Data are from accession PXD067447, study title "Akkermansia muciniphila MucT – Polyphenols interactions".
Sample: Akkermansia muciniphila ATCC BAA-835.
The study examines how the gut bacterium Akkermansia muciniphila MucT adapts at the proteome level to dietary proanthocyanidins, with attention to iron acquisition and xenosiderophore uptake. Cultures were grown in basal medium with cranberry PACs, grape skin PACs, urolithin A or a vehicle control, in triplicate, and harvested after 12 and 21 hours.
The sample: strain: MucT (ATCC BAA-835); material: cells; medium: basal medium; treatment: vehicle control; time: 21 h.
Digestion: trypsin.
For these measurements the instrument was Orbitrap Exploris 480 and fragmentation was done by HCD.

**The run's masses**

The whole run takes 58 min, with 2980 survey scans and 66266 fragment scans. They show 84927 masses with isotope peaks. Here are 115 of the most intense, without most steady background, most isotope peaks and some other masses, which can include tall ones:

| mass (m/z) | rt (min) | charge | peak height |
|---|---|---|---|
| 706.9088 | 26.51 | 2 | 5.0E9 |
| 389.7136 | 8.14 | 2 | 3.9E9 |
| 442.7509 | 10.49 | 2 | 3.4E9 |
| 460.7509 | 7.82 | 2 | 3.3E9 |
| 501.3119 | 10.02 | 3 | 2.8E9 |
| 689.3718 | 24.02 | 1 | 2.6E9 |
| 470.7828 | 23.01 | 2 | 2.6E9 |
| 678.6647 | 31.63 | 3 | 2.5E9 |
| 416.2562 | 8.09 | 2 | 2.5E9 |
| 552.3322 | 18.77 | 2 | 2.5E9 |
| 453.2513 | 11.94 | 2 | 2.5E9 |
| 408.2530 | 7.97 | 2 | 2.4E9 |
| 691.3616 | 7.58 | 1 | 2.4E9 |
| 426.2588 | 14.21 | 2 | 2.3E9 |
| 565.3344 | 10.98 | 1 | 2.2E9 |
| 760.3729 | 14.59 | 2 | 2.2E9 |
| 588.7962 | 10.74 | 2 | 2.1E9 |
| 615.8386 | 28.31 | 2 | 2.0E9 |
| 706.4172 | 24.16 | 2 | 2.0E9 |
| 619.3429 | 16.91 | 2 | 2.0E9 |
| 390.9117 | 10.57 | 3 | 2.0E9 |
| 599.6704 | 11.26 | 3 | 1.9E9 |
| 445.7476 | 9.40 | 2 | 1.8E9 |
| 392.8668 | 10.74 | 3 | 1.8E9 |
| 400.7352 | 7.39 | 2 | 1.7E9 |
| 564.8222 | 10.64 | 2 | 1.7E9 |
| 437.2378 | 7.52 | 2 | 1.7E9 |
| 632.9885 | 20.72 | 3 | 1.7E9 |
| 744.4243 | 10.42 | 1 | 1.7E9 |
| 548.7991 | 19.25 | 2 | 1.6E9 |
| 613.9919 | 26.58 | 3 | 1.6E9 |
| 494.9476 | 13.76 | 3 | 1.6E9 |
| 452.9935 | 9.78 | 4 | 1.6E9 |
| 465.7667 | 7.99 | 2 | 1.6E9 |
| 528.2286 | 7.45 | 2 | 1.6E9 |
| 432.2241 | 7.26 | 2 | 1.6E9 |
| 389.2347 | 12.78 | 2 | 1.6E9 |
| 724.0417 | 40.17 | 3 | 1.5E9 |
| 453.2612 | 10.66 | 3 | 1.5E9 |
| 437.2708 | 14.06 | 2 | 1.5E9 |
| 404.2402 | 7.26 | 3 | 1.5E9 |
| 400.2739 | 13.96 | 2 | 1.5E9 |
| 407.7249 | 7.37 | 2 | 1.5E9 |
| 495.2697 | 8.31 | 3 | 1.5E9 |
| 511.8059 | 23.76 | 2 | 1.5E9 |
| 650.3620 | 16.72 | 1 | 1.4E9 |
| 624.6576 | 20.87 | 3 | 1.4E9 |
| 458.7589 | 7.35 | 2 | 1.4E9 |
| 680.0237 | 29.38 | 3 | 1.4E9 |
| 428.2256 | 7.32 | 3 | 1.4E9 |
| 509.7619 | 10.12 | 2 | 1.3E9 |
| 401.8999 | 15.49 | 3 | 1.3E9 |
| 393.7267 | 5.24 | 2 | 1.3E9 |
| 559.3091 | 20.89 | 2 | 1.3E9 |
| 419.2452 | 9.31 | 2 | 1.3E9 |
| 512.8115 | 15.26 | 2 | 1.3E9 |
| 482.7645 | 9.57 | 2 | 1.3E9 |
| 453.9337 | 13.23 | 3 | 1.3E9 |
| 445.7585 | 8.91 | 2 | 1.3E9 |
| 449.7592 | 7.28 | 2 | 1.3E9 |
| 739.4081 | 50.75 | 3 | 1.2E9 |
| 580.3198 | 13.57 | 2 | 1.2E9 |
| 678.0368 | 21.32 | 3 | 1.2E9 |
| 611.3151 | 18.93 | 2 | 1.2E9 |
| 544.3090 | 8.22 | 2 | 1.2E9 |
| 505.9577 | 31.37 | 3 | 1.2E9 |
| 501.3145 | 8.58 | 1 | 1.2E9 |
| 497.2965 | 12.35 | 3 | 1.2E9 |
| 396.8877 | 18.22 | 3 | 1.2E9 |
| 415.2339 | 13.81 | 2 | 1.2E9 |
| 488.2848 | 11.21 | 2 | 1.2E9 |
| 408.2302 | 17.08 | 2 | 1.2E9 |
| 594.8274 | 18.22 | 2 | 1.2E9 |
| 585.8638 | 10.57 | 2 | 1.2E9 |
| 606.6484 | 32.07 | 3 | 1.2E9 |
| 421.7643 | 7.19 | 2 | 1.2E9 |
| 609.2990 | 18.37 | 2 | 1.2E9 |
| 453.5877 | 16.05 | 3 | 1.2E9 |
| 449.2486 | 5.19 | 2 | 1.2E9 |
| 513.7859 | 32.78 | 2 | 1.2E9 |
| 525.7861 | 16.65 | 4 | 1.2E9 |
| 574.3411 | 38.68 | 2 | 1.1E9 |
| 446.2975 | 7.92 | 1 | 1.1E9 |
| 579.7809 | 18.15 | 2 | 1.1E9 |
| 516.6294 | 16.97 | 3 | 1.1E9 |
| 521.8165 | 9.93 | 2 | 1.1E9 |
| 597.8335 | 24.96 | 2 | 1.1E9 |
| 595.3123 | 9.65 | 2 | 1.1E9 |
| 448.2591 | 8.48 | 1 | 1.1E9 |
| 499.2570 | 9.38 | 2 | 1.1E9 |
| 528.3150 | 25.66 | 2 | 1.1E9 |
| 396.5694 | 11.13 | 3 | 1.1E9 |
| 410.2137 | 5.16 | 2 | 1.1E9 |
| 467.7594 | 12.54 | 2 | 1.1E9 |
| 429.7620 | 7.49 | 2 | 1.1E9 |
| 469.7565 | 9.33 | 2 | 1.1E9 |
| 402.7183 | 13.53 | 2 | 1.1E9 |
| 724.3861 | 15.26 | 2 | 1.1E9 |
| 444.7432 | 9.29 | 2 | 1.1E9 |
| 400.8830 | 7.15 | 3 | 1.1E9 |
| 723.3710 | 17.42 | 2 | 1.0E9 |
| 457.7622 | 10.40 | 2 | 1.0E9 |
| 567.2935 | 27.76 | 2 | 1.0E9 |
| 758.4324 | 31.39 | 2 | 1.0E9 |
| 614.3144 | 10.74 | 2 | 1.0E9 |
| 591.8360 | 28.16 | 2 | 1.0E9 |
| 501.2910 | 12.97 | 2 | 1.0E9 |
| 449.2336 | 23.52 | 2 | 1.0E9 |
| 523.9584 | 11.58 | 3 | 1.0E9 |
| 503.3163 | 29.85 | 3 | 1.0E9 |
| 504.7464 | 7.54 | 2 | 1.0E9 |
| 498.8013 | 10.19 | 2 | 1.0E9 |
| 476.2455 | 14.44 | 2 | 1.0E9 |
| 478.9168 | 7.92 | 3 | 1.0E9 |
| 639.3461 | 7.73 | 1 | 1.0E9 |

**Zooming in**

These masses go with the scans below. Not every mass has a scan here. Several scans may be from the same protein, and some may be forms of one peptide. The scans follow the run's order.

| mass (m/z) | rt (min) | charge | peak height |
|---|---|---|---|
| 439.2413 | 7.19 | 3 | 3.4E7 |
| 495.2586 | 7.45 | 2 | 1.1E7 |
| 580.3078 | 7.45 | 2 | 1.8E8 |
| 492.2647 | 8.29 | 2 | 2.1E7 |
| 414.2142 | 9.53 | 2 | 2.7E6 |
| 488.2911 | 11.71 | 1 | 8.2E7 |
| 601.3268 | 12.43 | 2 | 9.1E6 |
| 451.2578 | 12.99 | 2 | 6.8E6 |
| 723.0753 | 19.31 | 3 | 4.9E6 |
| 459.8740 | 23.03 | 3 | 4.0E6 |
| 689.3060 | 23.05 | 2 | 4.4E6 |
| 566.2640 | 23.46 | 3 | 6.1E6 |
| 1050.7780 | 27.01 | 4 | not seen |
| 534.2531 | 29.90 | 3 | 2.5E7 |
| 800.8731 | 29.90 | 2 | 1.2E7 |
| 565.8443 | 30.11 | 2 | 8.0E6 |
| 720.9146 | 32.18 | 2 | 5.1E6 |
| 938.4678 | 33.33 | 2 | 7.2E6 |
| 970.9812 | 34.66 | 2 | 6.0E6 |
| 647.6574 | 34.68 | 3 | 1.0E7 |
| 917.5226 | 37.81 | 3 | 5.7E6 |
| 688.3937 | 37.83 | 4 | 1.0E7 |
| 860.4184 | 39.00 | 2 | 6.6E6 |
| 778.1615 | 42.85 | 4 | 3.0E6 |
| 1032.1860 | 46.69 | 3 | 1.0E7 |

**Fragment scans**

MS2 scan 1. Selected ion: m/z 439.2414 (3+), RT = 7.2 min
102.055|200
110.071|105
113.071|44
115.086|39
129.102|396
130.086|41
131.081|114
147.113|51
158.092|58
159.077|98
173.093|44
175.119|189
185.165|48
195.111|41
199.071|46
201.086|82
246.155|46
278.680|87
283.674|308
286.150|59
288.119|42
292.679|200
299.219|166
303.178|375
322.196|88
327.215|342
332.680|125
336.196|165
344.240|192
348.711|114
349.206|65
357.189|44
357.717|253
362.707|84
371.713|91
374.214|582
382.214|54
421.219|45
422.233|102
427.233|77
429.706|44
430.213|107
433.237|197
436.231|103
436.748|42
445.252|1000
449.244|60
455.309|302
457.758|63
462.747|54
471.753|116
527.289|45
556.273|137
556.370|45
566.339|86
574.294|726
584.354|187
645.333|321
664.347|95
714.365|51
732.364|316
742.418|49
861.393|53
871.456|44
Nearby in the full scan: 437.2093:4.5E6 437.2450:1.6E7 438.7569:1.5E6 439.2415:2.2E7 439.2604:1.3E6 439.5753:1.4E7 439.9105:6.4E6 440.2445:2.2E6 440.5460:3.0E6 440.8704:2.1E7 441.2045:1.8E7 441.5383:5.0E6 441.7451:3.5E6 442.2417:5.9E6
Peak annotations: 175.119 (y1 +R), 246.155 (y2 +A), 303.178 (y3 +G), 374.214 (y4 +A), 445.252 (y5 +A), 574.294 (y6 +E), 645.333 (y7 +A), 732.364 (y8 +S), 861.393 (y9 +E), 327.215 (b3 +RAV), 455.309 (b4 +K), 584.354 (b5 +E), 292.679 (b5²⁺), 336.196 (b6²⁺ +S), 742.418 (b7 +A), 371.713 (b7²⁺), 871.456 (b8 +E), 436.231 (b8²⁺), 471.753 (b9²⁺ +A), 158.092 (y1-NH3), 286.150 (y3-NH3), 357.189 (y4-NH3), 566.339 (b5-H2O), 283.674 (b5-H2O²⁺), 362.707 (b7-H2O²⁺), 427.233 (b8-H2O²⁺), 462.747 (b9-H2O²⁺), 299.219 (a3), 433.237 (precursor-H2O³⁺), 131.081 (int. SA-CO), 159.077 (int. SA), 173.093 (int. AE-CO), 201.086 (int. AE), 288.119 (int. ESA), 102.055 (imm E)
Top candidate: RAVKESAEAAGAR, probability 99%
From: Cell shape-determining protein MreB (mreB, B2UP08)

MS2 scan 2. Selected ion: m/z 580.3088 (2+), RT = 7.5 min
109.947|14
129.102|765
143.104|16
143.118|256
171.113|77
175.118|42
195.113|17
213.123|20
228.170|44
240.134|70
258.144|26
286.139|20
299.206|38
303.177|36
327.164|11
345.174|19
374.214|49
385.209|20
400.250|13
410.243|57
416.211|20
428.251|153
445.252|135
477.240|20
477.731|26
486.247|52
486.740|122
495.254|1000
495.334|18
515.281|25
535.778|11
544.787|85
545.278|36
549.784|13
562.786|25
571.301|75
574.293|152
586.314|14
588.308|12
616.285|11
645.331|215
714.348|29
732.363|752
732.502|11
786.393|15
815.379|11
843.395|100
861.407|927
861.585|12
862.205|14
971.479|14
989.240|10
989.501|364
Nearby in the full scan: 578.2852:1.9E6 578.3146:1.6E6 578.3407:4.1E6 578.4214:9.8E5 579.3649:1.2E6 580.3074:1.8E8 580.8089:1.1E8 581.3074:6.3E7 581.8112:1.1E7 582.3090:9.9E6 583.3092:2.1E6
Against scan 1, this peptide measures about 156.10 Da lighter. Shared peaks include that scan's y1, y3, y4, y5, y6, y7, y8 and y9. Moved by the same mass: that scan's b3 to 171.113 (b2 here), b4 to 299.206 (b3 here), b5 to 428.251 (b4 here), b7 to 586.314 (b6 here).
Peak annotations: 175.118 (y1 +R), 303.177 (y3 +GA), 374.214 (y4 +A), 445.252 (y5 +A), 574.293 (y6 +E), 645.331 (y7 +A), 732.363 (y8 +S), 861.407 (y9 +E), 989.501 (y10 +K), 495.254 (y10²⁺), 544.787 (y11²⁺ +V), 171.113 (b2 +AV), 299.206 (b3 +K), 428.251 (b4 +E), 515.281 (b5 +S), 586.314 (b6 +A), 786.393 (b8 +EA), 714.348 (y8-H2O), 843.395 (y9-H2O), 971.479 (y10-H2O), 486.247 (y10-H2O²⁺), 486.740 (y10-NH3²⁺), 535.778 (y11-H2O²⁺), 410.243 (b4-H2O), 143.118 (a2), 571.301 (precursor-H2O²⁺), 228.170 (int. VK), 240.134 (int. KE-H2O), 258.144 (int. KE), 327.164 (int. KES-H2O), 345.174 (int. KES), 416.211 (int. KESA)
Top candidate: AVKESAEAAGAR, probability 99%
From: Cell shape-determining protein MreB (mreB, B2UP08)

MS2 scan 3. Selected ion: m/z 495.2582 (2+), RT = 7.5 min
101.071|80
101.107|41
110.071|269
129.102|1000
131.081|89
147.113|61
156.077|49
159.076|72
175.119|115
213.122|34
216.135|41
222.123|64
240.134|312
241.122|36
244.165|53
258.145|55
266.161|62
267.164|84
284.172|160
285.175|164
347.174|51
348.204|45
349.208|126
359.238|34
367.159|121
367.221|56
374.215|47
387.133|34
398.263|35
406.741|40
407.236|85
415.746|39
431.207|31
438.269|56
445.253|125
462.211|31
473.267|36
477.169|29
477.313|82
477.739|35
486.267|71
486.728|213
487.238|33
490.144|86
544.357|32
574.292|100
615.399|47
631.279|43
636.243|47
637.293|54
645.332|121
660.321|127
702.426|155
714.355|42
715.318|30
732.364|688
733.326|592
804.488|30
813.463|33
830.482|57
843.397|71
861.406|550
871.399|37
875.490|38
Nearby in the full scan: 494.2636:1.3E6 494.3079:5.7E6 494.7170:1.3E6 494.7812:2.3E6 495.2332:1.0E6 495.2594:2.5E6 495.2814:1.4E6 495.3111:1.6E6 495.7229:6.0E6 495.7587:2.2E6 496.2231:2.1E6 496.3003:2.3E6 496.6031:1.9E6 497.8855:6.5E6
Relative to scan 2, this peptide measures about 170.10 Da lighter. The two peak together, so the shorter may have broken off the longer in the ion source. The peaks in common include that scan's y1, y4, y5, y6, y7, y8 and y9. Moved by the same mass: scan 2's b4 to 258.145 (b2 here).
Peak annotations: 175.119 (y1 +R), 374.215 (y4 +AGA), 445.253 (y5 +A), 574.292 (y6 +E), 645.332 (y7 +A), 732.364 (y8 +S), 861.406 (y9 +E), 431.207 (y9²⁺), 258.145 (b2 +KE), 714.355 (y8-H2O), 843.397 (y9-H2O), 240.134 (b2-H2O), 101.107 (a1)
Top candidate: KESAEAAGAR, probability 99%
From: Cell shape-determining protein MreB (mreB, B2UP08)

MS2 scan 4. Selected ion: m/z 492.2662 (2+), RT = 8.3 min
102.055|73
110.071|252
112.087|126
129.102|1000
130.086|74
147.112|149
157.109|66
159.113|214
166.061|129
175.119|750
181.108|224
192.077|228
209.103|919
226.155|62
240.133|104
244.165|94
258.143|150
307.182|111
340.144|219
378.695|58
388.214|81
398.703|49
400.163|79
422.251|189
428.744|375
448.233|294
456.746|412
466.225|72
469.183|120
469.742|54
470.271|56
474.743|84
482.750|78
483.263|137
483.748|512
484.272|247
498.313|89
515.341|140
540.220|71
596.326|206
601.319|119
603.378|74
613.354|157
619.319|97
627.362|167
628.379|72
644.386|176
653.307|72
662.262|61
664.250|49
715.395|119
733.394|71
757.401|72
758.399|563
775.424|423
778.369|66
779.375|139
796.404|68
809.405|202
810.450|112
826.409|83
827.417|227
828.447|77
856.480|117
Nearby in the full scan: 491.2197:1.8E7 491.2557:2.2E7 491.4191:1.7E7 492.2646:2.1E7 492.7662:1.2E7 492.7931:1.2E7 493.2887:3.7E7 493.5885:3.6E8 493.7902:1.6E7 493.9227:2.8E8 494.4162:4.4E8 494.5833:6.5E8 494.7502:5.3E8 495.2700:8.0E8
Peak annotations: 175.119 (y1 +R), 515.341 (y4 +ALR), 644.386 (y5 +E), 775.424 (y6 +M), 388.214 (y6²⁺), 456.746 (y7²⁺ +H), 209.103 (b2 +AH), 340.144 (b3 +M), 469.183 (b4 +E), 540.220 (b5 +A), 653.307 (b6 +L), 809.405 (b7 +R), 157.109 (y1-H2O), 498.313 (y4-NH3), 627.362 (y5-NH3), 758.399 (y6-NH3), 448.233 (y7-NH3²⁺), 181.108 (a2), 483.263 (precursor-H2O²⁺), 483.748 (precursor-NH3²⁺), 470.271 (int. EALR), 102.055 (imm E), 110.071 (imm H), 112.087 (imm R-NH3)
Top candidate: AHMEALRR, probability 99%
From: Ribonuclease HII (rnhB, B2UP22)

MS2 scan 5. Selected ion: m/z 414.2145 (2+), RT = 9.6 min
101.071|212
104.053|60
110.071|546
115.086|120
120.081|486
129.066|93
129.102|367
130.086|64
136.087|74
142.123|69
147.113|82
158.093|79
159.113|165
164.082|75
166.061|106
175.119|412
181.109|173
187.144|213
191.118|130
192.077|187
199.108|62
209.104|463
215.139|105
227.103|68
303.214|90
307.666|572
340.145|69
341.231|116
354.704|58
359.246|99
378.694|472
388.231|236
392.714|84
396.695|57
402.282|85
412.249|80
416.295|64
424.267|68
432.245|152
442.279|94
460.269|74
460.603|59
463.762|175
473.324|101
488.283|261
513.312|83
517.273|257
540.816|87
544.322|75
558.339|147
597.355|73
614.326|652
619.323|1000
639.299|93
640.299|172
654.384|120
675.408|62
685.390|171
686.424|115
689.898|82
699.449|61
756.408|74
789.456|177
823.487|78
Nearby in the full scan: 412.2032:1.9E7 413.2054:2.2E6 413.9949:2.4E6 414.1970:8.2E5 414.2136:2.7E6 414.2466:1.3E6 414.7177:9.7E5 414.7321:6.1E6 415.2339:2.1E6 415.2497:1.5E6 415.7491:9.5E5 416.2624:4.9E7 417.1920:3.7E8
Relative to scan 4, this peptide measures about 156.10 Da lighter. Shared peaks include scan 4's b2, b3 and y1. Shifted by that mass, divided by the ion's charge: scan 4's y4 to 359.246 (y3 here), y5 to 488.283 (y4 here), y6 to 619.323 (y5 here), y7²⁺ to 378.694 (y6²⁺ here).
Peak annotations: 175.119 (y1 +R), 359.246 (y3 +AL), 488.283 (y4 +E), 619.323 (y5 +M), 378.694 (y6²⁺ +H), 209.104 (b2 +AH), 340.145 (b3 +M), 158.093 (y1-NH3), 181.109 (a2), 104.053 (imm M), 110.071 (imm H)
Top candidate: AHMEALR, probability 99%
From: Ribonuclease HII (rnhB, B2UP22)
Likely also present: RLATATIHNTTAVKR [z=4] - 303.214 (y2), 341.231 (b3), 402.282 (y3), 442.279 (b4), 513.312 (b5), 789.456 (y7)

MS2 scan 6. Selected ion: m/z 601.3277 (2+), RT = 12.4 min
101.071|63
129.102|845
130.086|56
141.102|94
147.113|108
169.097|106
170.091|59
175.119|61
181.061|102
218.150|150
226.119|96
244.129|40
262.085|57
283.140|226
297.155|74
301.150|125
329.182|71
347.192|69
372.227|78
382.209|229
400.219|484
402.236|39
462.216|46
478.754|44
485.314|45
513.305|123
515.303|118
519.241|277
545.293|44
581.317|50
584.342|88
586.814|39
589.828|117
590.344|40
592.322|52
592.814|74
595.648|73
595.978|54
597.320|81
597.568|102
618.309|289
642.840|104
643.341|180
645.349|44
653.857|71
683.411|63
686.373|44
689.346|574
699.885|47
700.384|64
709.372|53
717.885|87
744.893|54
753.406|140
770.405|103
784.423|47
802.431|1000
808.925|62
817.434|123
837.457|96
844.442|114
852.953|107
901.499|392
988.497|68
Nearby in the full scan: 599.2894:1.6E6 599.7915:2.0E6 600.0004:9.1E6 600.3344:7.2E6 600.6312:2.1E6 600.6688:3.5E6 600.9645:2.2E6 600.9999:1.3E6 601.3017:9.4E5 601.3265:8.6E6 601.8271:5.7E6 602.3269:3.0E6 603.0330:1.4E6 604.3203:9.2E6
Peak annotations: 147.113 (y1 +K), 218.150 (y2 +A), 347.192 (y3 +E), 462.216 (y4 +D), 519.241 (y5 +G), 618.309 (y6 +V), 689.346 (y7 +A), 802.431 (y8 +L), 901.499 (y9 +V), 515.303 (y10²⁺ +K), 301.150 (b3 +GDK), 400.219 (b4 +V), 513.305 (b5 +L), 584.342 (b6 +A), 683.411 (b7 +V), 129.102 (y1-H2O), 130.086 (y1-NH3), 329.182 (y3-H2O), 784.423 (y8-H2O), 283.140 (b3-H2O), 382.209 (b4-H2O), 372.227 (a4), 592.322 (precursor-H2O²⁺), 592.814 (precursor-NH3²⁺), 244.129 (int. DK)
Top candidate: GDKVLAVGDEAK, probability 99%
From: Cell shape-determining protein MreB (mreB, B2UP08)

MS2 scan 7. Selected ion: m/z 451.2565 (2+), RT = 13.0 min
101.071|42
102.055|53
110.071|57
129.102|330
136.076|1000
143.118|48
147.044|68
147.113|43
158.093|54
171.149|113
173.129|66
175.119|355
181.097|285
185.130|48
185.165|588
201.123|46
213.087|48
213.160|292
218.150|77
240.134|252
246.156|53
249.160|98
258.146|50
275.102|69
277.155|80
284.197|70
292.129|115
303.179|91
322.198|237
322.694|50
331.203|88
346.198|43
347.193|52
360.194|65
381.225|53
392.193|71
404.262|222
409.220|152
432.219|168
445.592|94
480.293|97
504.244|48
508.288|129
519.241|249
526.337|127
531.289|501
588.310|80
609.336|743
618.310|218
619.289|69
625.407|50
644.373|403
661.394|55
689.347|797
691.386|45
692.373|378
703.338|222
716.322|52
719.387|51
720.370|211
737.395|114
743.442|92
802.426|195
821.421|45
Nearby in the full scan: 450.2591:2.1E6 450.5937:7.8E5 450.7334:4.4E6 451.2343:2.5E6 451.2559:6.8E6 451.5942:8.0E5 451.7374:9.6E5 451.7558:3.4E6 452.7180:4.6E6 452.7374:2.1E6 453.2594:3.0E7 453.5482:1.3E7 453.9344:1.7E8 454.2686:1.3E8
Relative to scan 6, this peptide measures about 300.14 Da lighter. The peaks in common include that scan's y1, y2, y3, y5, y6, y7 and y8. Moved by the same mass: that scan's b5 to 213.160 (b2 here), b6 to 284.197 (b3 here).
Peak annotations: 147.113 (y1 +K), 218.150 (y2 +A), 347.193 (y3 +E), 519.241 (y5 +GD), 618.310 (y6 +V), 689.347 (y7 +A), 802.426 (y8 +L), 213.160 (b2 +VL), 284.197 (b3 +A), 129.102 (y1-H2O), 201.123 (y2-NH3), 185.165 (a2), 102.055 (imm E)
Top candidate: VLAVGDEAK, probability 90%
From: Cell shape-determining protein MreB (mreB, B2UP08)
Likely also present: GTVIVEGAR [z=2] - 175.119 (y1), 246.156 (y2), 258.146 (b3), 303.179 (y3), 432.219 (y4), 531.289 (y5), 644.373 (y6), 743.442 (y7)

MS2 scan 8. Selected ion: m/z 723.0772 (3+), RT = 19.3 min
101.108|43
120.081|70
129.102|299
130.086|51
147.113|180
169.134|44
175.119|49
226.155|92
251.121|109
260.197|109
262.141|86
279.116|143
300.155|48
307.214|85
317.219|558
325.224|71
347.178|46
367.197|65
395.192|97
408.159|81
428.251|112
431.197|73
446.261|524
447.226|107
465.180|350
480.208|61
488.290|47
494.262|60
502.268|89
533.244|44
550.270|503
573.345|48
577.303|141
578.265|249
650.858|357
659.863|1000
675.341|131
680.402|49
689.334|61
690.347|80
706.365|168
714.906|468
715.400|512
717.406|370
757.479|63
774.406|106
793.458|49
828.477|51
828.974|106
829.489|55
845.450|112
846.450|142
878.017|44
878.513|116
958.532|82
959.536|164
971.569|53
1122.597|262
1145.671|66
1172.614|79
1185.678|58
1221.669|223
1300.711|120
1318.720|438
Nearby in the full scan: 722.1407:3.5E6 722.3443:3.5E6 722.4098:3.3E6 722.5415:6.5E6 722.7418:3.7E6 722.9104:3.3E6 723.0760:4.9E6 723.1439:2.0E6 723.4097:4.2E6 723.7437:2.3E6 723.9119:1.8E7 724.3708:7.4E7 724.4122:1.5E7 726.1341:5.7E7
Peak annotations: 175.119 (y1 +R), 675.341 (y6), 774.406 (y7 +V), 845.450 (y8 +A), 958.532 (y9 +L), 1185.678 (y11 +KV), 1300.711 (y12 +D), 650.858 (y12²⁺), 828.477 (y16²⁺), 878.017 (y17²⁺ +V), 395.192 (b4-H2O), 494.262 (b5-H2O), 793.458 (b8-NH3), 717.406 (precursor-NH3³⁺), 101.108 (imm K)
Top candidate: EPSVVAVKGDKVLAVGDEAKR, probability 90%
From: Cell shape-determining protein MreB (mreB, B2UP08)

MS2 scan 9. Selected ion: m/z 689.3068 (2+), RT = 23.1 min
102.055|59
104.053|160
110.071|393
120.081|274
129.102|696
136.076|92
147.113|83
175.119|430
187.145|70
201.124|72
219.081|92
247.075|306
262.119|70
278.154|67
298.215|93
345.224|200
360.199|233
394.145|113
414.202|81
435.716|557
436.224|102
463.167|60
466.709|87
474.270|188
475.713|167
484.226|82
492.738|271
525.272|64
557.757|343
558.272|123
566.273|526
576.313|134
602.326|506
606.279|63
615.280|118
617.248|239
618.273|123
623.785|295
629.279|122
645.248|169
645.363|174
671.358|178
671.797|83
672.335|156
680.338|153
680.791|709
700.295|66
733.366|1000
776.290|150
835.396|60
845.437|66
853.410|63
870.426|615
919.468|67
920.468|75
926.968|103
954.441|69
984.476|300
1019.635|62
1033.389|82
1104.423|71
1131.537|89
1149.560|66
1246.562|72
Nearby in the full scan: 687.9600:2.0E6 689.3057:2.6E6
Peak annotations: 175.119 (y1 +R), 345.224 (y3 +AV), 474.270 (y4 +E), 602.326 (y5 +Q), 733.366 (y6 +M), 870.426 (y7 +H), 435.716 (y7²⁺), 984.476 (y8 +N), 492.738 (y8²⁺), 1131.537 (y9 +F), 566.273 (y9²⁺), 1246.562 (y10 +D), 623.785 (y10²⁺), 247.075 (b2 +MD), 394.145 (b3 +F), 645.248 (b5 +NH), 776.290 (b6 +M), 1033.389 (b8 +QE), 1104.423 (b9 +A), 484.226 (y8-NH3²⁺), 557.757 (y9-NH3²⁺), 615.280 (y10-NH3²⁺), 219.081 (a2), 617.248 (a5), 680.791 (precursor-NH3²⁺), 262.119 (int. FN), 102.055 (imm E), 104.053 (imm M), 110.071 (imm H), 120.081 (imm F)
Top candidate: MDFNHMQEAVR, probability 99%
From: cysteine-S-conjugate beta-lyase (Amuc_2102, B2UPN3)

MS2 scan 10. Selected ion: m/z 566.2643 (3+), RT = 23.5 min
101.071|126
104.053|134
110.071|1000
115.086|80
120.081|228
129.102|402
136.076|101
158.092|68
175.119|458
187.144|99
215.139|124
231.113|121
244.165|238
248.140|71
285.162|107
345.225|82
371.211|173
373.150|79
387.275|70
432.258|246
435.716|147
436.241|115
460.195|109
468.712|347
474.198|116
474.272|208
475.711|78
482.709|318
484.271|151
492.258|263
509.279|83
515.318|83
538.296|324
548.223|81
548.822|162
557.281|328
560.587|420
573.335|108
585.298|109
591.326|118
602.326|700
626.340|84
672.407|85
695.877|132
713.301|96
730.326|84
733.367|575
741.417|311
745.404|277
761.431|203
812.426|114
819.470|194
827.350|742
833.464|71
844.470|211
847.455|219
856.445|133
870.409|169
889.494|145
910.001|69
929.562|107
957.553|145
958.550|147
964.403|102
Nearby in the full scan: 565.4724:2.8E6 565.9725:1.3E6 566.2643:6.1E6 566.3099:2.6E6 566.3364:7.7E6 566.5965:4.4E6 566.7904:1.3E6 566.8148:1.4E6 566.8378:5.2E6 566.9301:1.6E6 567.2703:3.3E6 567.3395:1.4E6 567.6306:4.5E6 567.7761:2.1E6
Compared with scan 9, this peptide measures about 319.17 Da heavier. Shared peaks include scan 9's y1, y3, y4, y5, y6 and y7²⁺. Moved by the same mass: that scan's b3 to 713.301 (b5 here), b5 to 964.403 (b7 here).
Peak annotations: 175.119 (y1 +R), 345.225 (y3 +AV), 474.272 (y4 +E), 602.326 (y5 +Q), 733.367 (y6 +M), 435.716 (y7²⁺ +H), 713.301 (b5), 827.350 (b6 +N), 964.403 (b7 +H), 482.709 (b7²⁺), 548.223 (b8²⁺ +M), 158.092 (y1-NH3), 585.298 (y5-NH3), 474.198 (b7-NH3²⁺), 560.587 (precursor-NH3³⁺), 101.071 (imm Q), 104.053 (imm M), 110.071 (imm H), 120.081 (imm F), 136.076 (imm Y)
Top candidate: YRMDFNHMQEAVR, probability 99%
From: cysteine-S-conjugate beta-lyase (Amuc_2102, B2UPN3)
Likely also present: GVRFVGEVIR [z=2] - 573.335 (y5), 672.407 (y6), 745.404 (b7), 819.470 (y7), 844.470 (b8), 957.553 (b9)

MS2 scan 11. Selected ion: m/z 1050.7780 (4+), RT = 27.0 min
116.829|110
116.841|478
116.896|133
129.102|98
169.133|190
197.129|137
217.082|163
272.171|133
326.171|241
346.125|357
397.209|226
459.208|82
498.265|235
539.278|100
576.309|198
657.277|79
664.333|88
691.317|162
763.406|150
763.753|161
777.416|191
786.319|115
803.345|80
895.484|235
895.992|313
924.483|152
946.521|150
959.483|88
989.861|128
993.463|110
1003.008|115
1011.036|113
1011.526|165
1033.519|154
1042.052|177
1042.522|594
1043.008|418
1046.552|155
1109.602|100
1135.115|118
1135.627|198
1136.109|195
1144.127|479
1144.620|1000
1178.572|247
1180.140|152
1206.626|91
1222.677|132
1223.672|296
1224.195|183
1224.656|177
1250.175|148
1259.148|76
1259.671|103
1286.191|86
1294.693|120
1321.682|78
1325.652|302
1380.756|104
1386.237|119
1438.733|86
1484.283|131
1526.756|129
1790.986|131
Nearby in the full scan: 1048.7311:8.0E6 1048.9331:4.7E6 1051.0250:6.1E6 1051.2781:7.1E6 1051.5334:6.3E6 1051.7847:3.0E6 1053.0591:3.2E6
Peak annotations: -
Top candidate: no reliable match

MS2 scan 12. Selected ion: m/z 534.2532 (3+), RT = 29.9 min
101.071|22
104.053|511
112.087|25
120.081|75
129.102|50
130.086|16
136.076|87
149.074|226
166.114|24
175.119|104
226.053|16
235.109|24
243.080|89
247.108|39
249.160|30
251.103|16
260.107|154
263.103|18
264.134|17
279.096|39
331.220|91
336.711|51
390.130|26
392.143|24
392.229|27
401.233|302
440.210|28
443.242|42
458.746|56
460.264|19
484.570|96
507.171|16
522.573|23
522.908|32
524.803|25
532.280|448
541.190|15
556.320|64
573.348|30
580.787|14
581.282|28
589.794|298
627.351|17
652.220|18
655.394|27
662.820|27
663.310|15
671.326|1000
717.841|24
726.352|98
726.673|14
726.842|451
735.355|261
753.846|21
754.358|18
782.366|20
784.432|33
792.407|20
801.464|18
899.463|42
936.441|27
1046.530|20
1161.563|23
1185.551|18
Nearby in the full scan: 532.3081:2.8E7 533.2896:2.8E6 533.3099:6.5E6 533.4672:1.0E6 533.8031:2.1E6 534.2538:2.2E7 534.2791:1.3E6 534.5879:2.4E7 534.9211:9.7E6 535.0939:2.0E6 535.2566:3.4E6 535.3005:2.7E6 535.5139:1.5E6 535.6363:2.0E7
Peak annotations: 175.119 (y1 +R), 331.220 (y2 +R), 166.114 (y2²⁺), 460.264 (y3 +E), 573.348 (y4 +I), 336.711 (y5²⁺ +V), 801.464 (y6 +E), 401.233 (y6²⁺), 458.746 (y7²⁺ +D), 532.280 (y8²⁺ +F), 589.794 (y9²⁺ +D), 671.326 (y10²⁺ +Y), 735.355 (y11²⁺ +Q), 260.107 (b2 +MQ), 556.320 (y4-NH3), 655.394 (y5-NH3), 784.432 (y6-NH3), 392.229 (y6-H2O²⁺), 899.463 (y7-NH3), 1046.530 (y8-NH3), 1161.563 (y9-NH3), 580.787 (y9-H2O²⁺), 581.282 (y9-NH3²⁺), 726.352 (y11-H2O²⁺), 726.842 (y11-NH3²⁺), 243.080 (b2-NH3), 235.109 (int. DF-CO), 251.103 (int. YD-CO), 263.103 (int. DF), 279.096 (int. YD), 392.143 (int. FDE), 507.171 (int. DFDE), 541.190 (int. YDFD), 101.071 (imm Q), 104.053 (imm M), 112.087 (imm R-NH3), 120.081 (imm F), 136.076 (imm Y)
Top candidate: MQYDFDEVIERR, probability 99%
From: cysteine-S-conjugate beta-lyase (Amuc_2102, B2UPN3)

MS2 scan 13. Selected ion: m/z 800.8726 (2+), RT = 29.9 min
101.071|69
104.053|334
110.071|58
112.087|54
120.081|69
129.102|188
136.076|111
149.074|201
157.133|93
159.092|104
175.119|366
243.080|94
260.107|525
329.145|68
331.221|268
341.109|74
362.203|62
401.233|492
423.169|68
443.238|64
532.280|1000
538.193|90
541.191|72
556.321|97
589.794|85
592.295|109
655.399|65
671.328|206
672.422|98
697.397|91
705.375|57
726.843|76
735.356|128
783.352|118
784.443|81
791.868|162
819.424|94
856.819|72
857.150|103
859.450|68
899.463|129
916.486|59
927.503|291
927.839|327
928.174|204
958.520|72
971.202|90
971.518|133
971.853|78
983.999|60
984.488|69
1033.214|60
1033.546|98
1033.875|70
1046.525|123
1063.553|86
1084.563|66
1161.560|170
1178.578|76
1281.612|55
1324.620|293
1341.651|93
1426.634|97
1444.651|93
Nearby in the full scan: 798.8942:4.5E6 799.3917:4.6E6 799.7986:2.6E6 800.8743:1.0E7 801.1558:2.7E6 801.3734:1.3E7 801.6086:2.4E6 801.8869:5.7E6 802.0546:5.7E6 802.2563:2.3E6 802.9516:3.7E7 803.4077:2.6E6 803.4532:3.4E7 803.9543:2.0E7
The same neutral mass as scan 12, at another charge and at about the same time. Recurring here: scan 12's b2, y1, y2, y6²⁺, y8²⁺, y9²⁺, y10²⁺ and y11²⁺.
Peak annotations: 175.119 (y1 +R), 331.221 (y2 +R), 672.422 (y5 +VIE), 401.233 (y6²⁺ +E), 916.486 (y7 +D), 1063.553 (y8 +F), 532.280 (y8²⁺), 1178.578 (y9 +D), 589.794 (y9²⁺), 1341.651 (y10 +Y), 671.328 (y10²⁺), 735.356 (y11²⁺ +Q), 260.107 (b2 +MQ), 423.169 (b3 +Y), 538.193 (b4 +D), 1426.634 (b11), 443.238 (y3-NH3), 556.321 (y4-NH3), 899.463 (y7-NH3), 1046.525 (y8-NH3), 1161.560 (y9-NH3), 1324.620 (y10-NH3), 726.843 (y11-NH3²⁺), 243.080 (b2-NH3), 791.868 (precursor-H2O²⁺), 541.191 (int. YDFD), 101.071 (imm Q), 104.053 (imm M), 112.087 (imm R-NH3), 120.081 (imm F), 136.076 (imm Y)
Top candidate: MQYDFDEVIERR, probability 99%
From: cysteine-S-conjugate beta-lyase (Amuc_2102, B2UPN3)

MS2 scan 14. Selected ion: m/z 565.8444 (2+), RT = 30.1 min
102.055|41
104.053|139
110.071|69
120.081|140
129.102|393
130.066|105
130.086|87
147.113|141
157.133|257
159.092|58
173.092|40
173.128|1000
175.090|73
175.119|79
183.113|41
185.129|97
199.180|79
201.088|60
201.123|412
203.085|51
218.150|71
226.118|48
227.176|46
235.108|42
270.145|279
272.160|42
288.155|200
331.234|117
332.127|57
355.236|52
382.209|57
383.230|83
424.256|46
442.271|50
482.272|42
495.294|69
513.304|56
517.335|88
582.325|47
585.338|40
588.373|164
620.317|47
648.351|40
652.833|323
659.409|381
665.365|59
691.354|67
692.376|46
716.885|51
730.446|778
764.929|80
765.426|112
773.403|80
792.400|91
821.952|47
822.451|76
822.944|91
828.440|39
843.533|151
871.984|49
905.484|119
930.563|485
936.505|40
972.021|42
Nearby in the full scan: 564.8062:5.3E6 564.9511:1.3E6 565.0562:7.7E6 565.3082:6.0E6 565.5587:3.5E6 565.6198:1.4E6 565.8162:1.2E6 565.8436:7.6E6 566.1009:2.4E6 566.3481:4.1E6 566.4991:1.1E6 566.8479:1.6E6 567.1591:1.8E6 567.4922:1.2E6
Peak annotations: 147.113 (y1 +K), 218.150 (y2 +A), 331.234 (y3 +L), 517.335 (y5 +SV), 588.373 (y6 +A), 659.409 (y7 +A), 730.446 (y8 +A), 843.533 (y9 +I), 930.563 (y10 +S), 201.123 (b2 +SL), 288.155 (b3 +S), 129.102 (y1-H2O), 130.086 (y1-NH3), 183.113 (b2-H2O), 270.145 (b3-H2O), 383.230 (b4-H2O), 173.128 (a2), 157.133 (int. IA-CO), 185.129 (int. IA), 272.160 (int. SIA)
Top candidate: SLSIAAASVLAK, probability 99%
From: Ribonuclease HII (rnhB, B2UP22)

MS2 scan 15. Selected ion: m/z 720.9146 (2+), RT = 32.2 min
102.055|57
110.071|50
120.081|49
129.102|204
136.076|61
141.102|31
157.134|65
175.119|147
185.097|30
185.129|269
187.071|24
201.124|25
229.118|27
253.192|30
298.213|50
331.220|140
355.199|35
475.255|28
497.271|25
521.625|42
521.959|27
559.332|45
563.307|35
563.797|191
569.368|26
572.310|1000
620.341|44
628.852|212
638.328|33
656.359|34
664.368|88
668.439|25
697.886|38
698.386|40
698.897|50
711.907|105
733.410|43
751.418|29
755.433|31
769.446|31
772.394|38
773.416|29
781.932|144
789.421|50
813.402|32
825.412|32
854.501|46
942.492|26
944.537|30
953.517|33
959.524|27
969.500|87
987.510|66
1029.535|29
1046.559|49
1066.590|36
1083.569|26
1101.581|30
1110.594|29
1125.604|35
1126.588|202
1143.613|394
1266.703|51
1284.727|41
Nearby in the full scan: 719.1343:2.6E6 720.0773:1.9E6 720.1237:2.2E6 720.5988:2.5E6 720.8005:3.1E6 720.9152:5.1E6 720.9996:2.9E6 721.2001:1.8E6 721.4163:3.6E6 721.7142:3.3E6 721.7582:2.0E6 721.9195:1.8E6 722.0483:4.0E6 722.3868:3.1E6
Peak annotations: 175.119 (y1 +R), 331.220 (y2 +R), 559.332 (y4 +VE), 789.421 (y6 +TE), 959.524 (y8 +GI), 1046.559 (y9 +S), 1143.613 (y10 +P), 572.310 (y10²⁺), 628.852 (y11²⁺ +I), 664.368 (y12²⁺ +A), 185.129 (b2 +IA), 298.213 (b3 +I), 1110.594 (b11), 1266.703 (b12 +R), 772.394 (y6-NH3), 942.492 (y8-NH3), 1029.535 (y9-NH3), 1125.604 (y10-H2O), 1126.588 (y10-NH3), 563.307 (y10-H2O²⁺), 563.797 (y10-NH3²⁺), 620.341 (y11-NH3²⁺), 157.134 (a2), 711.907 (precursor-H2O²⁺), 201.124 (int. EV-CO), 229.118 (int. EV), 355.199 (int. IPSG), 102.055 (imm E)
Top candidate: IAIPSGITEVERR, probability 99%
From: Cell shape-determining protein MreB (mreB, B2UP08)

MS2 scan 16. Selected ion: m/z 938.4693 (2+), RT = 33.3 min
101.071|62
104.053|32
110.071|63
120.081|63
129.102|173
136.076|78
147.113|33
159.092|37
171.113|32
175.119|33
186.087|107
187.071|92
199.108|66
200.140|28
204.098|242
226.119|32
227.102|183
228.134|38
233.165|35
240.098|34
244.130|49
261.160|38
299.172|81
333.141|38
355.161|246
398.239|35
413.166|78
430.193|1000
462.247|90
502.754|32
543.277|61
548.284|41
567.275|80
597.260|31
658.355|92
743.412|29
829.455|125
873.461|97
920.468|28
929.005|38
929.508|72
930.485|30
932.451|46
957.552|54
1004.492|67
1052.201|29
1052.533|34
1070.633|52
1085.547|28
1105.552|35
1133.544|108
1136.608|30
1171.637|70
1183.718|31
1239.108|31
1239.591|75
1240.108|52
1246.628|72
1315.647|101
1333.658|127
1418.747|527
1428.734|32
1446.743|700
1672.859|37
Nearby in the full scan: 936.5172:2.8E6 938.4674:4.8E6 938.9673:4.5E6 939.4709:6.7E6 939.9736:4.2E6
Peak annotations: 204.098 (y2 +QG), 333.141 (y3 +E), 430.193 (y4 +P), 543.277 (y5 +I), 462.247 (b4), 873.461 (b8), 1004.492 (b9 +M), 502.754 (b9²⁺), 1133.544 (b10 +E), 567.275 (b10²⁺), 1246.628 (b11 +L), 1333.658 (b12 +S), 1446.743 (b13 +I), 186.087 (y2-H2O), 187.071 (y2-NH3), 413.166 (y4-NH3), 1315.647 (b12-H2O), 1428.734 (b13-H2O), 1105.552 (a10), 1418.747 (a13), 199.108 (int. PE-CO), 227.102 (int. PE), 355.161 (int. PEQ), 101.071 (imm Q), 104.053 (imm M), 120.081 (imm F)
Top candidate: RSFAPVSQMELSIPEQG, probability 99%
From: Ribonuclease HII (rnhB, B2UP22)

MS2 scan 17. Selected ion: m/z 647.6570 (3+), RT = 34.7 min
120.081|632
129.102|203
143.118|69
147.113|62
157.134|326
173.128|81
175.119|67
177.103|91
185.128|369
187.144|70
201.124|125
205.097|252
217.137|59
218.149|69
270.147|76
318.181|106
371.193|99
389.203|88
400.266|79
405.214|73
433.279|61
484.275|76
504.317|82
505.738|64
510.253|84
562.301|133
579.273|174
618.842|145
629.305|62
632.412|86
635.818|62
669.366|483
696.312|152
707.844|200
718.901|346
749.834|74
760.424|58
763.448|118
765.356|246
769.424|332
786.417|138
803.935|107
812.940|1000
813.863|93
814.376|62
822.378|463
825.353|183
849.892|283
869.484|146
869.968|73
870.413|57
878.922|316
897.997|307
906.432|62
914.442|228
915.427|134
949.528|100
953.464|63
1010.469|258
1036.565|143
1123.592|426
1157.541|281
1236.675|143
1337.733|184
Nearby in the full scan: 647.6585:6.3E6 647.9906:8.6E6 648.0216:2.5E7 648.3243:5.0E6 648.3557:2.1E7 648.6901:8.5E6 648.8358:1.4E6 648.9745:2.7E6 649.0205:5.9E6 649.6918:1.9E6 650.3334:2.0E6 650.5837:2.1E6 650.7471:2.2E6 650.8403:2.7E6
Peak annotations: 175.119 (y1 +R), 510.253 (y4 +GFM), 696.312 (y6 +GE), 825.353 (y7 +E), 953.464 (y8 +K), 1010.469 (y9 +G), 505.738 (y9²⁺), 1157.541 (y10 +F), 579.273 (y10²⁺), 635.818 (y11²⁺ +I), 707.844 (y13²⁺ +GS), 765.356 (y14²⁺ +D), 822.378 (y15²⁺ +N), 878.922 (y16²⁺ +L), 914.442 (y17²⁺ +A), 185.128 (b2 +LA), 813.863 (y15-NH3²⁺), 870.413 (y16-NH3²⁺), 157.134 (a2), 120.081 (imm F)
Top candidate: LALNDGSIFGKEGEGFMR, probability 99%
From: cysteine-S-conjugate beta-lyase (Amuc_2102, B2UPN3)
Likely also present: FGISTVTISSWMKASKAK [z=3] - 147.113 (y1), 205.097 (b2), 218.149 (y2), 318.181 (b3), 405.214 (b4), 433.279 (y4), 504.317 (y5), 632.412 (y6), 763.448 (y7), 949.528 (y8), 1036.565 (y9), 1123.592 (y10), 1236.675 (y11), 1337.733 (y12)

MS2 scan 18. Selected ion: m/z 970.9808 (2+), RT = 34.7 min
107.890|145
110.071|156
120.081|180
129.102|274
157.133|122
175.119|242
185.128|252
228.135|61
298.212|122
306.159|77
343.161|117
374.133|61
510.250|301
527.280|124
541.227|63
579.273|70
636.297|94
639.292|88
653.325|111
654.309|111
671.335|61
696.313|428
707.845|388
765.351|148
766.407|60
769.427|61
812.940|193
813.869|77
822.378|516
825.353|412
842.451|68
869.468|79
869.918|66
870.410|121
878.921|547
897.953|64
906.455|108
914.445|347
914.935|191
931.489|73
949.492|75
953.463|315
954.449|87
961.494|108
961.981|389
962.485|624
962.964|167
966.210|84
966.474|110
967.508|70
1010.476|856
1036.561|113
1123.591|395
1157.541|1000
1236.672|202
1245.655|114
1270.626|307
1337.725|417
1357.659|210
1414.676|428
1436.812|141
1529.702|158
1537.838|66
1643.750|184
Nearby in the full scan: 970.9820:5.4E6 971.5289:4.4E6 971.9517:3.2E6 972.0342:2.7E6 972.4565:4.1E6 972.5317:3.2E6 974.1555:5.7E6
Same neutral mass as scan 17, in a different charge state and at about the same time. The peaks in common include that scan's y9, y10, y10²⁺, y13²⁺, y14²⁺, y15²⁺, y16²⁺ and y17²⁺.
Peak annotations: 175.119 (y1 +R), 306.159 (y2 +M), 510.250 (y4 +GF), 639.292 (y5 +E), 696.313 (y6 +G), 825.353 (y7 +E), 1010.476 (y9 +GK), 1157.541 (y10 +F), 579.273 (y10²⁺), 1270.626 (y11 +I), 1357.659 (y12 +S), 1414.676 (y13 +G), 707.845 (y13²⁺), 1529.702 (y14 +D), 765.351 (y14²⁺), 1643.750 (y15 +N), 822.378 (y15²⁺), 878.921 (y16²⁺ +L), 914.445 (y17²⁺ +A), 185.128 (b2 +LA), 298.212 (b3 +L), 527.280 (b5 +ND), 671.335 (b7 +GS), 931.489 (b9 +IF), 1245.655 (b12 +GKE), 813.869 (y15-NH3²⁺), 869.918 (y16-H2O²⁺), 870.410 (y16-NH3²⁺), 653.325 (b7-H2O), 654.309 (b7-NH3), 766.407 (b8-H2O), 157.133 (a2), 961.981 (precursor-H2O²⁺), 228.135 (int. LN), 343.161 (int. LND), 374.133 (int. NDGS), 120.081 (imm F), 962.485 (precursor-H2O²⁺ M+1)
Top candidate: LALNDGSIFGKEGEGFMR, probability 99%
From: cysteine-S-conjugate beta-lyase (Amuc_2102, B2UPN3)
Likely also present: FGISTVTISSWMKASKAK [z=2] - 1036.561 (y9), 1123.591 (y10), 1236.672 (y11), 1337.725 (y12), 1537.838 (y14)

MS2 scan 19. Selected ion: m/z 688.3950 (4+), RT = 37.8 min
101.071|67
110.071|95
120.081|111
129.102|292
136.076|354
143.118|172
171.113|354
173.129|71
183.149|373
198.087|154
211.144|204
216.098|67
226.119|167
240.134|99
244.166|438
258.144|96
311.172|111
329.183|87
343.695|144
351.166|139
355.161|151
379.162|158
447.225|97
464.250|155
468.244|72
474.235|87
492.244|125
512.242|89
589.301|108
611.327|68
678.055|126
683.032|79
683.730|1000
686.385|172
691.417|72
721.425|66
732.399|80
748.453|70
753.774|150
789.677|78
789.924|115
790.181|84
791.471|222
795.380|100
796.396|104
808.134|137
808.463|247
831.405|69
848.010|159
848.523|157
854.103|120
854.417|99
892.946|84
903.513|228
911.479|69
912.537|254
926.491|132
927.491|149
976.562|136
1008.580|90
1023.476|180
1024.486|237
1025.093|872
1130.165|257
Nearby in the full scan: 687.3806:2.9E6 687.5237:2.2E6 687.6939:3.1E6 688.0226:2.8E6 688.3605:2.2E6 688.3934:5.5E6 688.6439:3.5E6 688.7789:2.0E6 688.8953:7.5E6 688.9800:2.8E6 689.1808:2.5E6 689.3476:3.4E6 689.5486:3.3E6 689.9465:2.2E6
Peak annotations: 244.166 (y2 +PK), 691.417 (y13²⁺), 791.471 (y15²⁺ +SI), 848.010 (y16²⁺ +L), 912.537 (y17²⁺ +E), 976.562 (y18²⁺ +Q), 1025.093 (y19²⁺ +P), 683.730 (y19³⁺), 721.425 (y20³⁺ +L), 1130.165 (y21²⁺ +P), 753.774 (y21³⁺), 808.134 (y22³⁺ +Y), 171.113 (b2 +IG), 258.144 (b3 +S), 329.183 (b4 +A), 492.244 (b5 +Y), 589.301 (b6 +P), 927.491 (b9 +LPQ), 129.102 (y1-H2O), 1008.580 (y10-NH3), 240.134 (b3-H2O), 311.172 (b4-H2O), 474.235 (b5-H2O), 143.118 (a2), 464.250 (a5), 183.149 (int. PL-CO), 198.087 (int. GSA-H2O), 211.144 (int. PL), 216.098 (int. GSA), 226.119 (int. PQ), 355.161 (int. PQE), 379.162 (int. GSAY), 468.244 (int. LPQE), 101.071 (imm Q), 136.076 (imm Y), 808.463 (y22³⁺ M+1)
Top candidate: IGSAYPLPQELSIEVKGRDLVAGLPK, probability 90%
From: Cell shape-determining protein MreB (mreB, B2UP08)

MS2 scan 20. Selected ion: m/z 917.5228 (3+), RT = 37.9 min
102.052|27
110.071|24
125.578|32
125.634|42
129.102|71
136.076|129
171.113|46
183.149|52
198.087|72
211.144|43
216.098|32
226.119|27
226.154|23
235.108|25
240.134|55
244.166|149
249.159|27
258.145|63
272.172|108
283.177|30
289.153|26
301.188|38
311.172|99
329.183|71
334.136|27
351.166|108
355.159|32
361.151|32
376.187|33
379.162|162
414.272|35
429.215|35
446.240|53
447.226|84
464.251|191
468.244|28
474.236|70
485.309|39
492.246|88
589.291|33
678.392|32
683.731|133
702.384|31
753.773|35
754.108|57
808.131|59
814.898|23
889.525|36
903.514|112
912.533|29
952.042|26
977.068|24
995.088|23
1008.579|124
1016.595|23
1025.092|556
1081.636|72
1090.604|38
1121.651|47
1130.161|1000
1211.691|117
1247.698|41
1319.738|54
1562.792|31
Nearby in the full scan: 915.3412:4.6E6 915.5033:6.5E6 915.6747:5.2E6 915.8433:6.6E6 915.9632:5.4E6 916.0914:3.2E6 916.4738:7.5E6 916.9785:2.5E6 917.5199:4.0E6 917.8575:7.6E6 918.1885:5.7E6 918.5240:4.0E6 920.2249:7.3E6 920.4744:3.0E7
Same neutral mass as scan 19, at another charge and at about the same time. The peaks in common include that scan's b2, b3, b4, b5, y2, y17²⁺, y19²⁺ and y21²⁺.
Peak annotations: 244.166 (y2 +PK), 414.272 (y4 +GL), 485.309 (y5 +A), 912.533 (y17²⁺), 1025.092 (y19²⁺ +PQ), 1081.636 (y20²⁺ +L), 1130.161 (y21²⁺ +P), 1211.691 (y22²⁺ +Y), 171.113 (b2 +IG), 258.145 (b3 +S), 329.183 (b4 +A), 492.246 (b5 +Y), 702.384 (b7 +PL), 129.102 (y1-H2O), 226.154 (y2-H2O), 1008.579 (y10-NH3), 1121.651 (y21-NH3²⁺), 240.134 (b3-H2O), 311.172 (b4-H2O), 474.236 (b5-H2O), 301.188 (a4), 464.251 (a5), 183.149 (int. PL-CO), 198.087 (int. GSA-H2O), 211.144 (int. PL), 216.098 (int. GSA), 226.119 (int. PQ), 235.108 (int. AY), 355.159 (int. PQE), 379.162 (int. GSAY), 468.244 (int. LPQE), 136.076 (imm Y)
Top candidate: IGSAYPLPQELSIEVKGRDLVAGLPK, probability 90%
From: Cell shape-determining protein MreB (mreB, B2UP08)

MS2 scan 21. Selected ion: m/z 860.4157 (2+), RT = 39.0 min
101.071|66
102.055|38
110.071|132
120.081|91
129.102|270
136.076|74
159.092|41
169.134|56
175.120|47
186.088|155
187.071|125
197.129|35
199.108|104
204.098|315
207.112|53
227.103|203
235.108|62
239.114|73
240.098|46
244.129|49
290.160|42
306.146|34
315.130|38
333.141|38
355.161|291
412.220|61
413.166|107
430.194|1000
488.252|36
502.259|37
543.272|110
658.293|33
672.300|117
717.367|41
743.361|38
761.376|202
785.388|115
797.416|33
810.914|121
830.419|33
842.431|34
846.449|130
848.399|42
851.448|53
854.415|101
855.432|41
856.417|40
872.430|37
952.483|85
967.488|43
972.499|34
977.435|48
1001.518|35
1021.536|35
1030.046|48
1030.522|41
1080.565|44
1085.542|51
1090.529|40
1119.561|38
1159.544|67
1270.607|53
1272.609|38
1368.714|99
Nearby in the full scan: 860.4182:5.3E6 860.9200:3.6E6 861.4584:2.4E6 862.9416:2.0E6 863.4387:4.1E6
Relative to scan 16, the neutral mass is about 156.11 Da lighter. Shared peaks include scan 16's y2, y3, y4 and y5. Moved by the same mass: that scan's b4 to 306.146 (b3 here), b8 to 717.367 (b7 here), b9 to 848.399 (b8 here), b10 to 977.435 (b9 here), b11 to 1090.529 (b10 here).
Peak annotations: 204.098 (y2 +QG), 333.141 (y3 +E), 430.194 (y4 +P), 543.272 (y5 +I), 872.430 (y8 +ELS), 235.108 (b2 +SF), 306.146 (b3 +A), 502.259 (b5 +PV), 717.367 (b7 +SQ), 848.399 (b8 +M), 977.435 (b9 +E), 1090.529 (b10 +L), 186.088 (y2-H2O), 187.071 (y2-NH3), 315.130 (y3-H2O), 413.166 (y4-NH3), 854.415 (y8-H2O), 1159.544 (b11-H2O), 1272.609 (b12-H2O), 207.112 (a2), 169.134 (int. PV-CO), 197.129 (int. PV), 199.108 (int. PE-CO), 227.103 (int. PE), 355.161 (int. PEQ), 412.220 (int. PVSQ), 672.300 (int. PVSQME), 101.071 (imm Q), 102.055 (imm E), 120.081 (imm F)
Top candidate: SFAPVSQMELSIPEQG, probability 99%
From: Ribonuclease HII (rnhB, B2UP22)

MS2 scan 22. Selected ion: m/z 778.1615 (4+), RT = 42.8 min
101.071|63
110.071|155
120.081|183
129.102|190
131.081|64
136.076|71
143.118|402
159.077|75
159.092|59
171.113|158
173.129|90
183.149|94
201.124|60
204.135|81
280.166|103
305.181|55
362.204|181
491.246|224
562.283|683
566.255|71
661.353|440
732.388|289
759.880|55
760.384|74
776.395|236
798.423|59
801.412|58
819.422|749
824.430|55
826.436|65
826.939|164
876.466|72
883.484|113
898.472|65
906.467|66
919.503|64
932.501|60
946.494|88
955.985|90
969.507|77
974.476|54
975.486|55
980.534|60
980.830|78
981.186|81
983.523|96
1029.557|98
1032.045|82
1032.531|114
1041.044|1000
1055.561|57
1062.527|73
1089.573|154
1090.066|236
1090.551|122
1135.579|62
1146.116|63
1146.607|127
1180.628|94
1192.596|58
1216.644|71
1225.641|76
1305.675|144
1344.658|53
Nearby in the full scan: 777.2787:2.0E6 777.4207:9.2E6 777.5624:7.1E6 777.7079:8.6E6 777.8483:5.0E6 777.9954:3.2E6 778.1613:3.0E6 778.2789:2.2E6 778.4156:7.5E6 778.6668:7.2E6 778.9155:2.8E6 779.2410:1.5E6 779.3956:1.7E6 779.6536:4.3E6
Peak annotations: 204.135 (y2 +GK), 305.181 (y3 +T), 362.204 (y4 +G), 491.246 (y5 +E), 562.283 (y6 +A), 661.353 (y7 +V), 732.388 (y8 +A), 819.422 (y9 +S), 932.501 (y10 +L), 1029.557 (y11 +P), 1344.658 (y14 +AED), 171.113 (b2 +GL), 906.467 (b8), 1135.579 (b10 +QT), 1192.596 (b11 +G), 1305.675 (b12 +L), 826.939 (b15²⁺ +PIH), 883.484 (b16²⁺ +I), 983.523 (b18²⁺ +AE), 1041.044 (b19²⁺ +D), 1089.573 (b20²⁺ +P), 1146.116 (b21²⁺ +L), 969.507 (b28³⁺), 129.102 (y1-H2O), 801.412 (y9-H2O), 1032.531 (b19-NH3²⁺), 1180.628 (b22-H2O²⁺), 143.118 (a2), 131.081 (int. TG-CO), 159.077 (int. TG), 173.129 (int. LS-CO), 201.124 (int. LS), 101.071 (imm Q), 110.071 (imm H), 1090.066 (b20²⁺ M+1)
Top candidate: GLDQLLHEQTGLPIHIAEDPLSAVAEGTGK, probability 99%
From: Cell shape-determining protein MreB (mreB, B2UP08)

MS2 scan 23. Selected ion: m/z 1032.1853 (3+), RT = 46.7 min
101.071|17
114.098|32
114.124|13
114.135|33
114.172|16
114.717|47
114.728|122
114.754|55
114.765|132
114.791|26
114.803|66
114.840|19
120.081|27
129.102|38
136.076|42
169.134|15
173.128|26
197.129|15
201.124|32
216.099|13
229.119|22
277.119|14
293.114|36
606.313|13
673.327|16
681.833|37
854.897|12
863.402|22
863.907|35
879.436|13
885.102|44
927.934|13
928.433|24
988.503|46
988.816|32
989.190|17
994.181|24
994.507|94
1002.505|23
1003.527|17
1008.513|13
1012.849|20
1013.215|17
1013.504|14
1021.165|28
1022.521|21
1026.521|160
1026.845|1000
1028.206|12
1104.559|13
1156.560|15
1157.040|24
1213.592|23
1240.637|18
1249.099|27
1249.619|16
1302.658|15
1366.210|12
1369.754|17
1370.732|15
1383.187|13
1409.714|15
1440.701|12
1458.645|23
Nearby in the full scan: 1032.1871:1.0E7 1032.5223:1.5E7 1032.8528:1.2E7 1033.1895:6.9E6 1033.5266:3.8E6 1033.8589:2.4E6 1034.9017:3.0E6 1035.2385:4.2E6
Peak annotations: 681.833 (y11²⁺), 863.402 (y14²⁺ +AYE), 927.934 (y15²⁺ +E), 201.124 (b2 +SI), 1369.754 (b12), 673.327 (y11-NH3²⁺), 854.897 (y14-NH3²⁺), 173.128 (a2), 1026.521 (precursor-NH3³⁺), 101.071 (imm Q), 120.081 (imm F), 136.076 (imm Y), 863.907 (y14²⁺ M+1), 928.433 (y15²⁺ M+1)
Top candidate: SILERALSQLEEAYENRGFRQQQSQN, probability 60%; another sequence or form, probability 40%
From: cysteine-S-conjugate beta-lyase (Amuc_2102, B2UPN3), if the peptide is right

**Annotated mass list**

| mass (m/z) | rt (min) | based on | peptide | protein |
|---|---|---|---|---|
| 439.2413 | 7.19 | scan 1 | RAVKESAEAAGAR | mreB |
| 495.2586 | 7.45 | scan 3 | KESAEAAGAR | mreB |
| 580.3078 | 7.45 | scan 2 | AVKESAEAAGAR | mreB |
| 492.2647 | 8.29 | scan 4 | AHMEALRR | rnhB |
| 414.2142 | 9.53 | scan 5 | AHMEALR | rnhB |
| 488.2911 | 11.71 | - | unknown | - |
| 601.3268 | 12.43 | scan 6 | GDKVLAVGDEAK | mreB |
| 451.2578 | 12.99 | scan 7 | VLAVGDEAK | mreB |
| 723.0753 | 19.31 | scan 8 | EPSVVAVKGDKVLAVGDEAKR | mreB |
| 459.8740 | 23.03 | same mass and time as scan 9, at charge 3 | MDFNHMQEAVR | cysteine-S-conjugate beta-lyase (B2UPN3) |
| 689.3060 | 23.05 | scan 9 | MDFNHMQEAVR | cysteine-S-conjugate beta-lyase (B2UPN3) |
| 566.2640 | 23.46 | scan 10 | YRMDFNHMQEAVR | cysteine-S-conjugate beta-lyase (B2UPN3) |
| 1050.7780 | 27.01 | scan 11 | unknown | - |
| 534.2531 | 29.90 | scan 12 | MQYDFDEVIERR | cysteine-S-conjugate beta-lyase (B2UPN3) |
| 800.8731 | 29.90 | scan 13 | MQYDFDEVIERR | cysteine-S-conjugate beta-lyase (B2UPN3) |
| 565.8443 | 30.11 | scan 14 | SLSIAAASVLAK | rnhB |
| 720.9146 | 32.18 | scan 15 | IAIPSGITEVERR | mreB |
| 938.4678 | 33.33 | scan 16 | RSFAPVSQMELSIPEQG | rnhB |
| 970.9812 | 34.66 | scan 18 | LALNDGSIFGKEGEGFMR | cysteine-S-conjugate beta-lyase (B2UPN3) |
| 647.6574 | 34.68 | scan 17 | LALNDGSIFGKEGEGFMR | cysteine-S-conjugate beta-lyase (B2UPN3) |
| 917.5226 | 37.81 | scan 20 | IGSAYPLPQELSIEVKGRDLVAGLPK | mreB |
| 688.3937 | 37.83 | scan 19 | IGSAYPLPQELSIEVKGRDLVAGLPK | mreB |
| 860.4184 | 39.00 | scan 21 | SFAPVSQMELSIPEQG | rnhB |
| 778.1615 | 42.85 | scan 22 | GLDQLLHEQTGLPIHIAEDPLSAVAEGTGK | mreB |
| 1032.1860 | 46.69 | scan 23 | SILERALSQLEEAYENRGFRQQQSQN (uncertain) | cysteine-S-conjugate beta-lyase (B2UPN3), if the peptide is right |

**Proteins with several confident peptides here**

- Scans 1, 2, 3, 6, 7, 8, 15, 19, 20 and 22: 9 peptides of Cell shape-determining protein MreB (mreB, B2UP08). These scans cover residues 38-58, 108-132, 218-243 and 298-327 of its 343 residues.
- Scans 4, 5, 14, 16 and 21: 5 peptides of Ribonuclease HII (rnhB, B2UP22). These scans cover residues 142-153, 182-189 and 198-214 of its 214 residues.
- Scans 9, 10, 12, 13, 17 and 18: 4 peptides of cysteine-S-conjugate beta-lyase (Amuc_2102, B2UPN3). These scans cover residues 1-12, 147-159 and 350-367 of its 400 residues. Scan 23 may belong here too.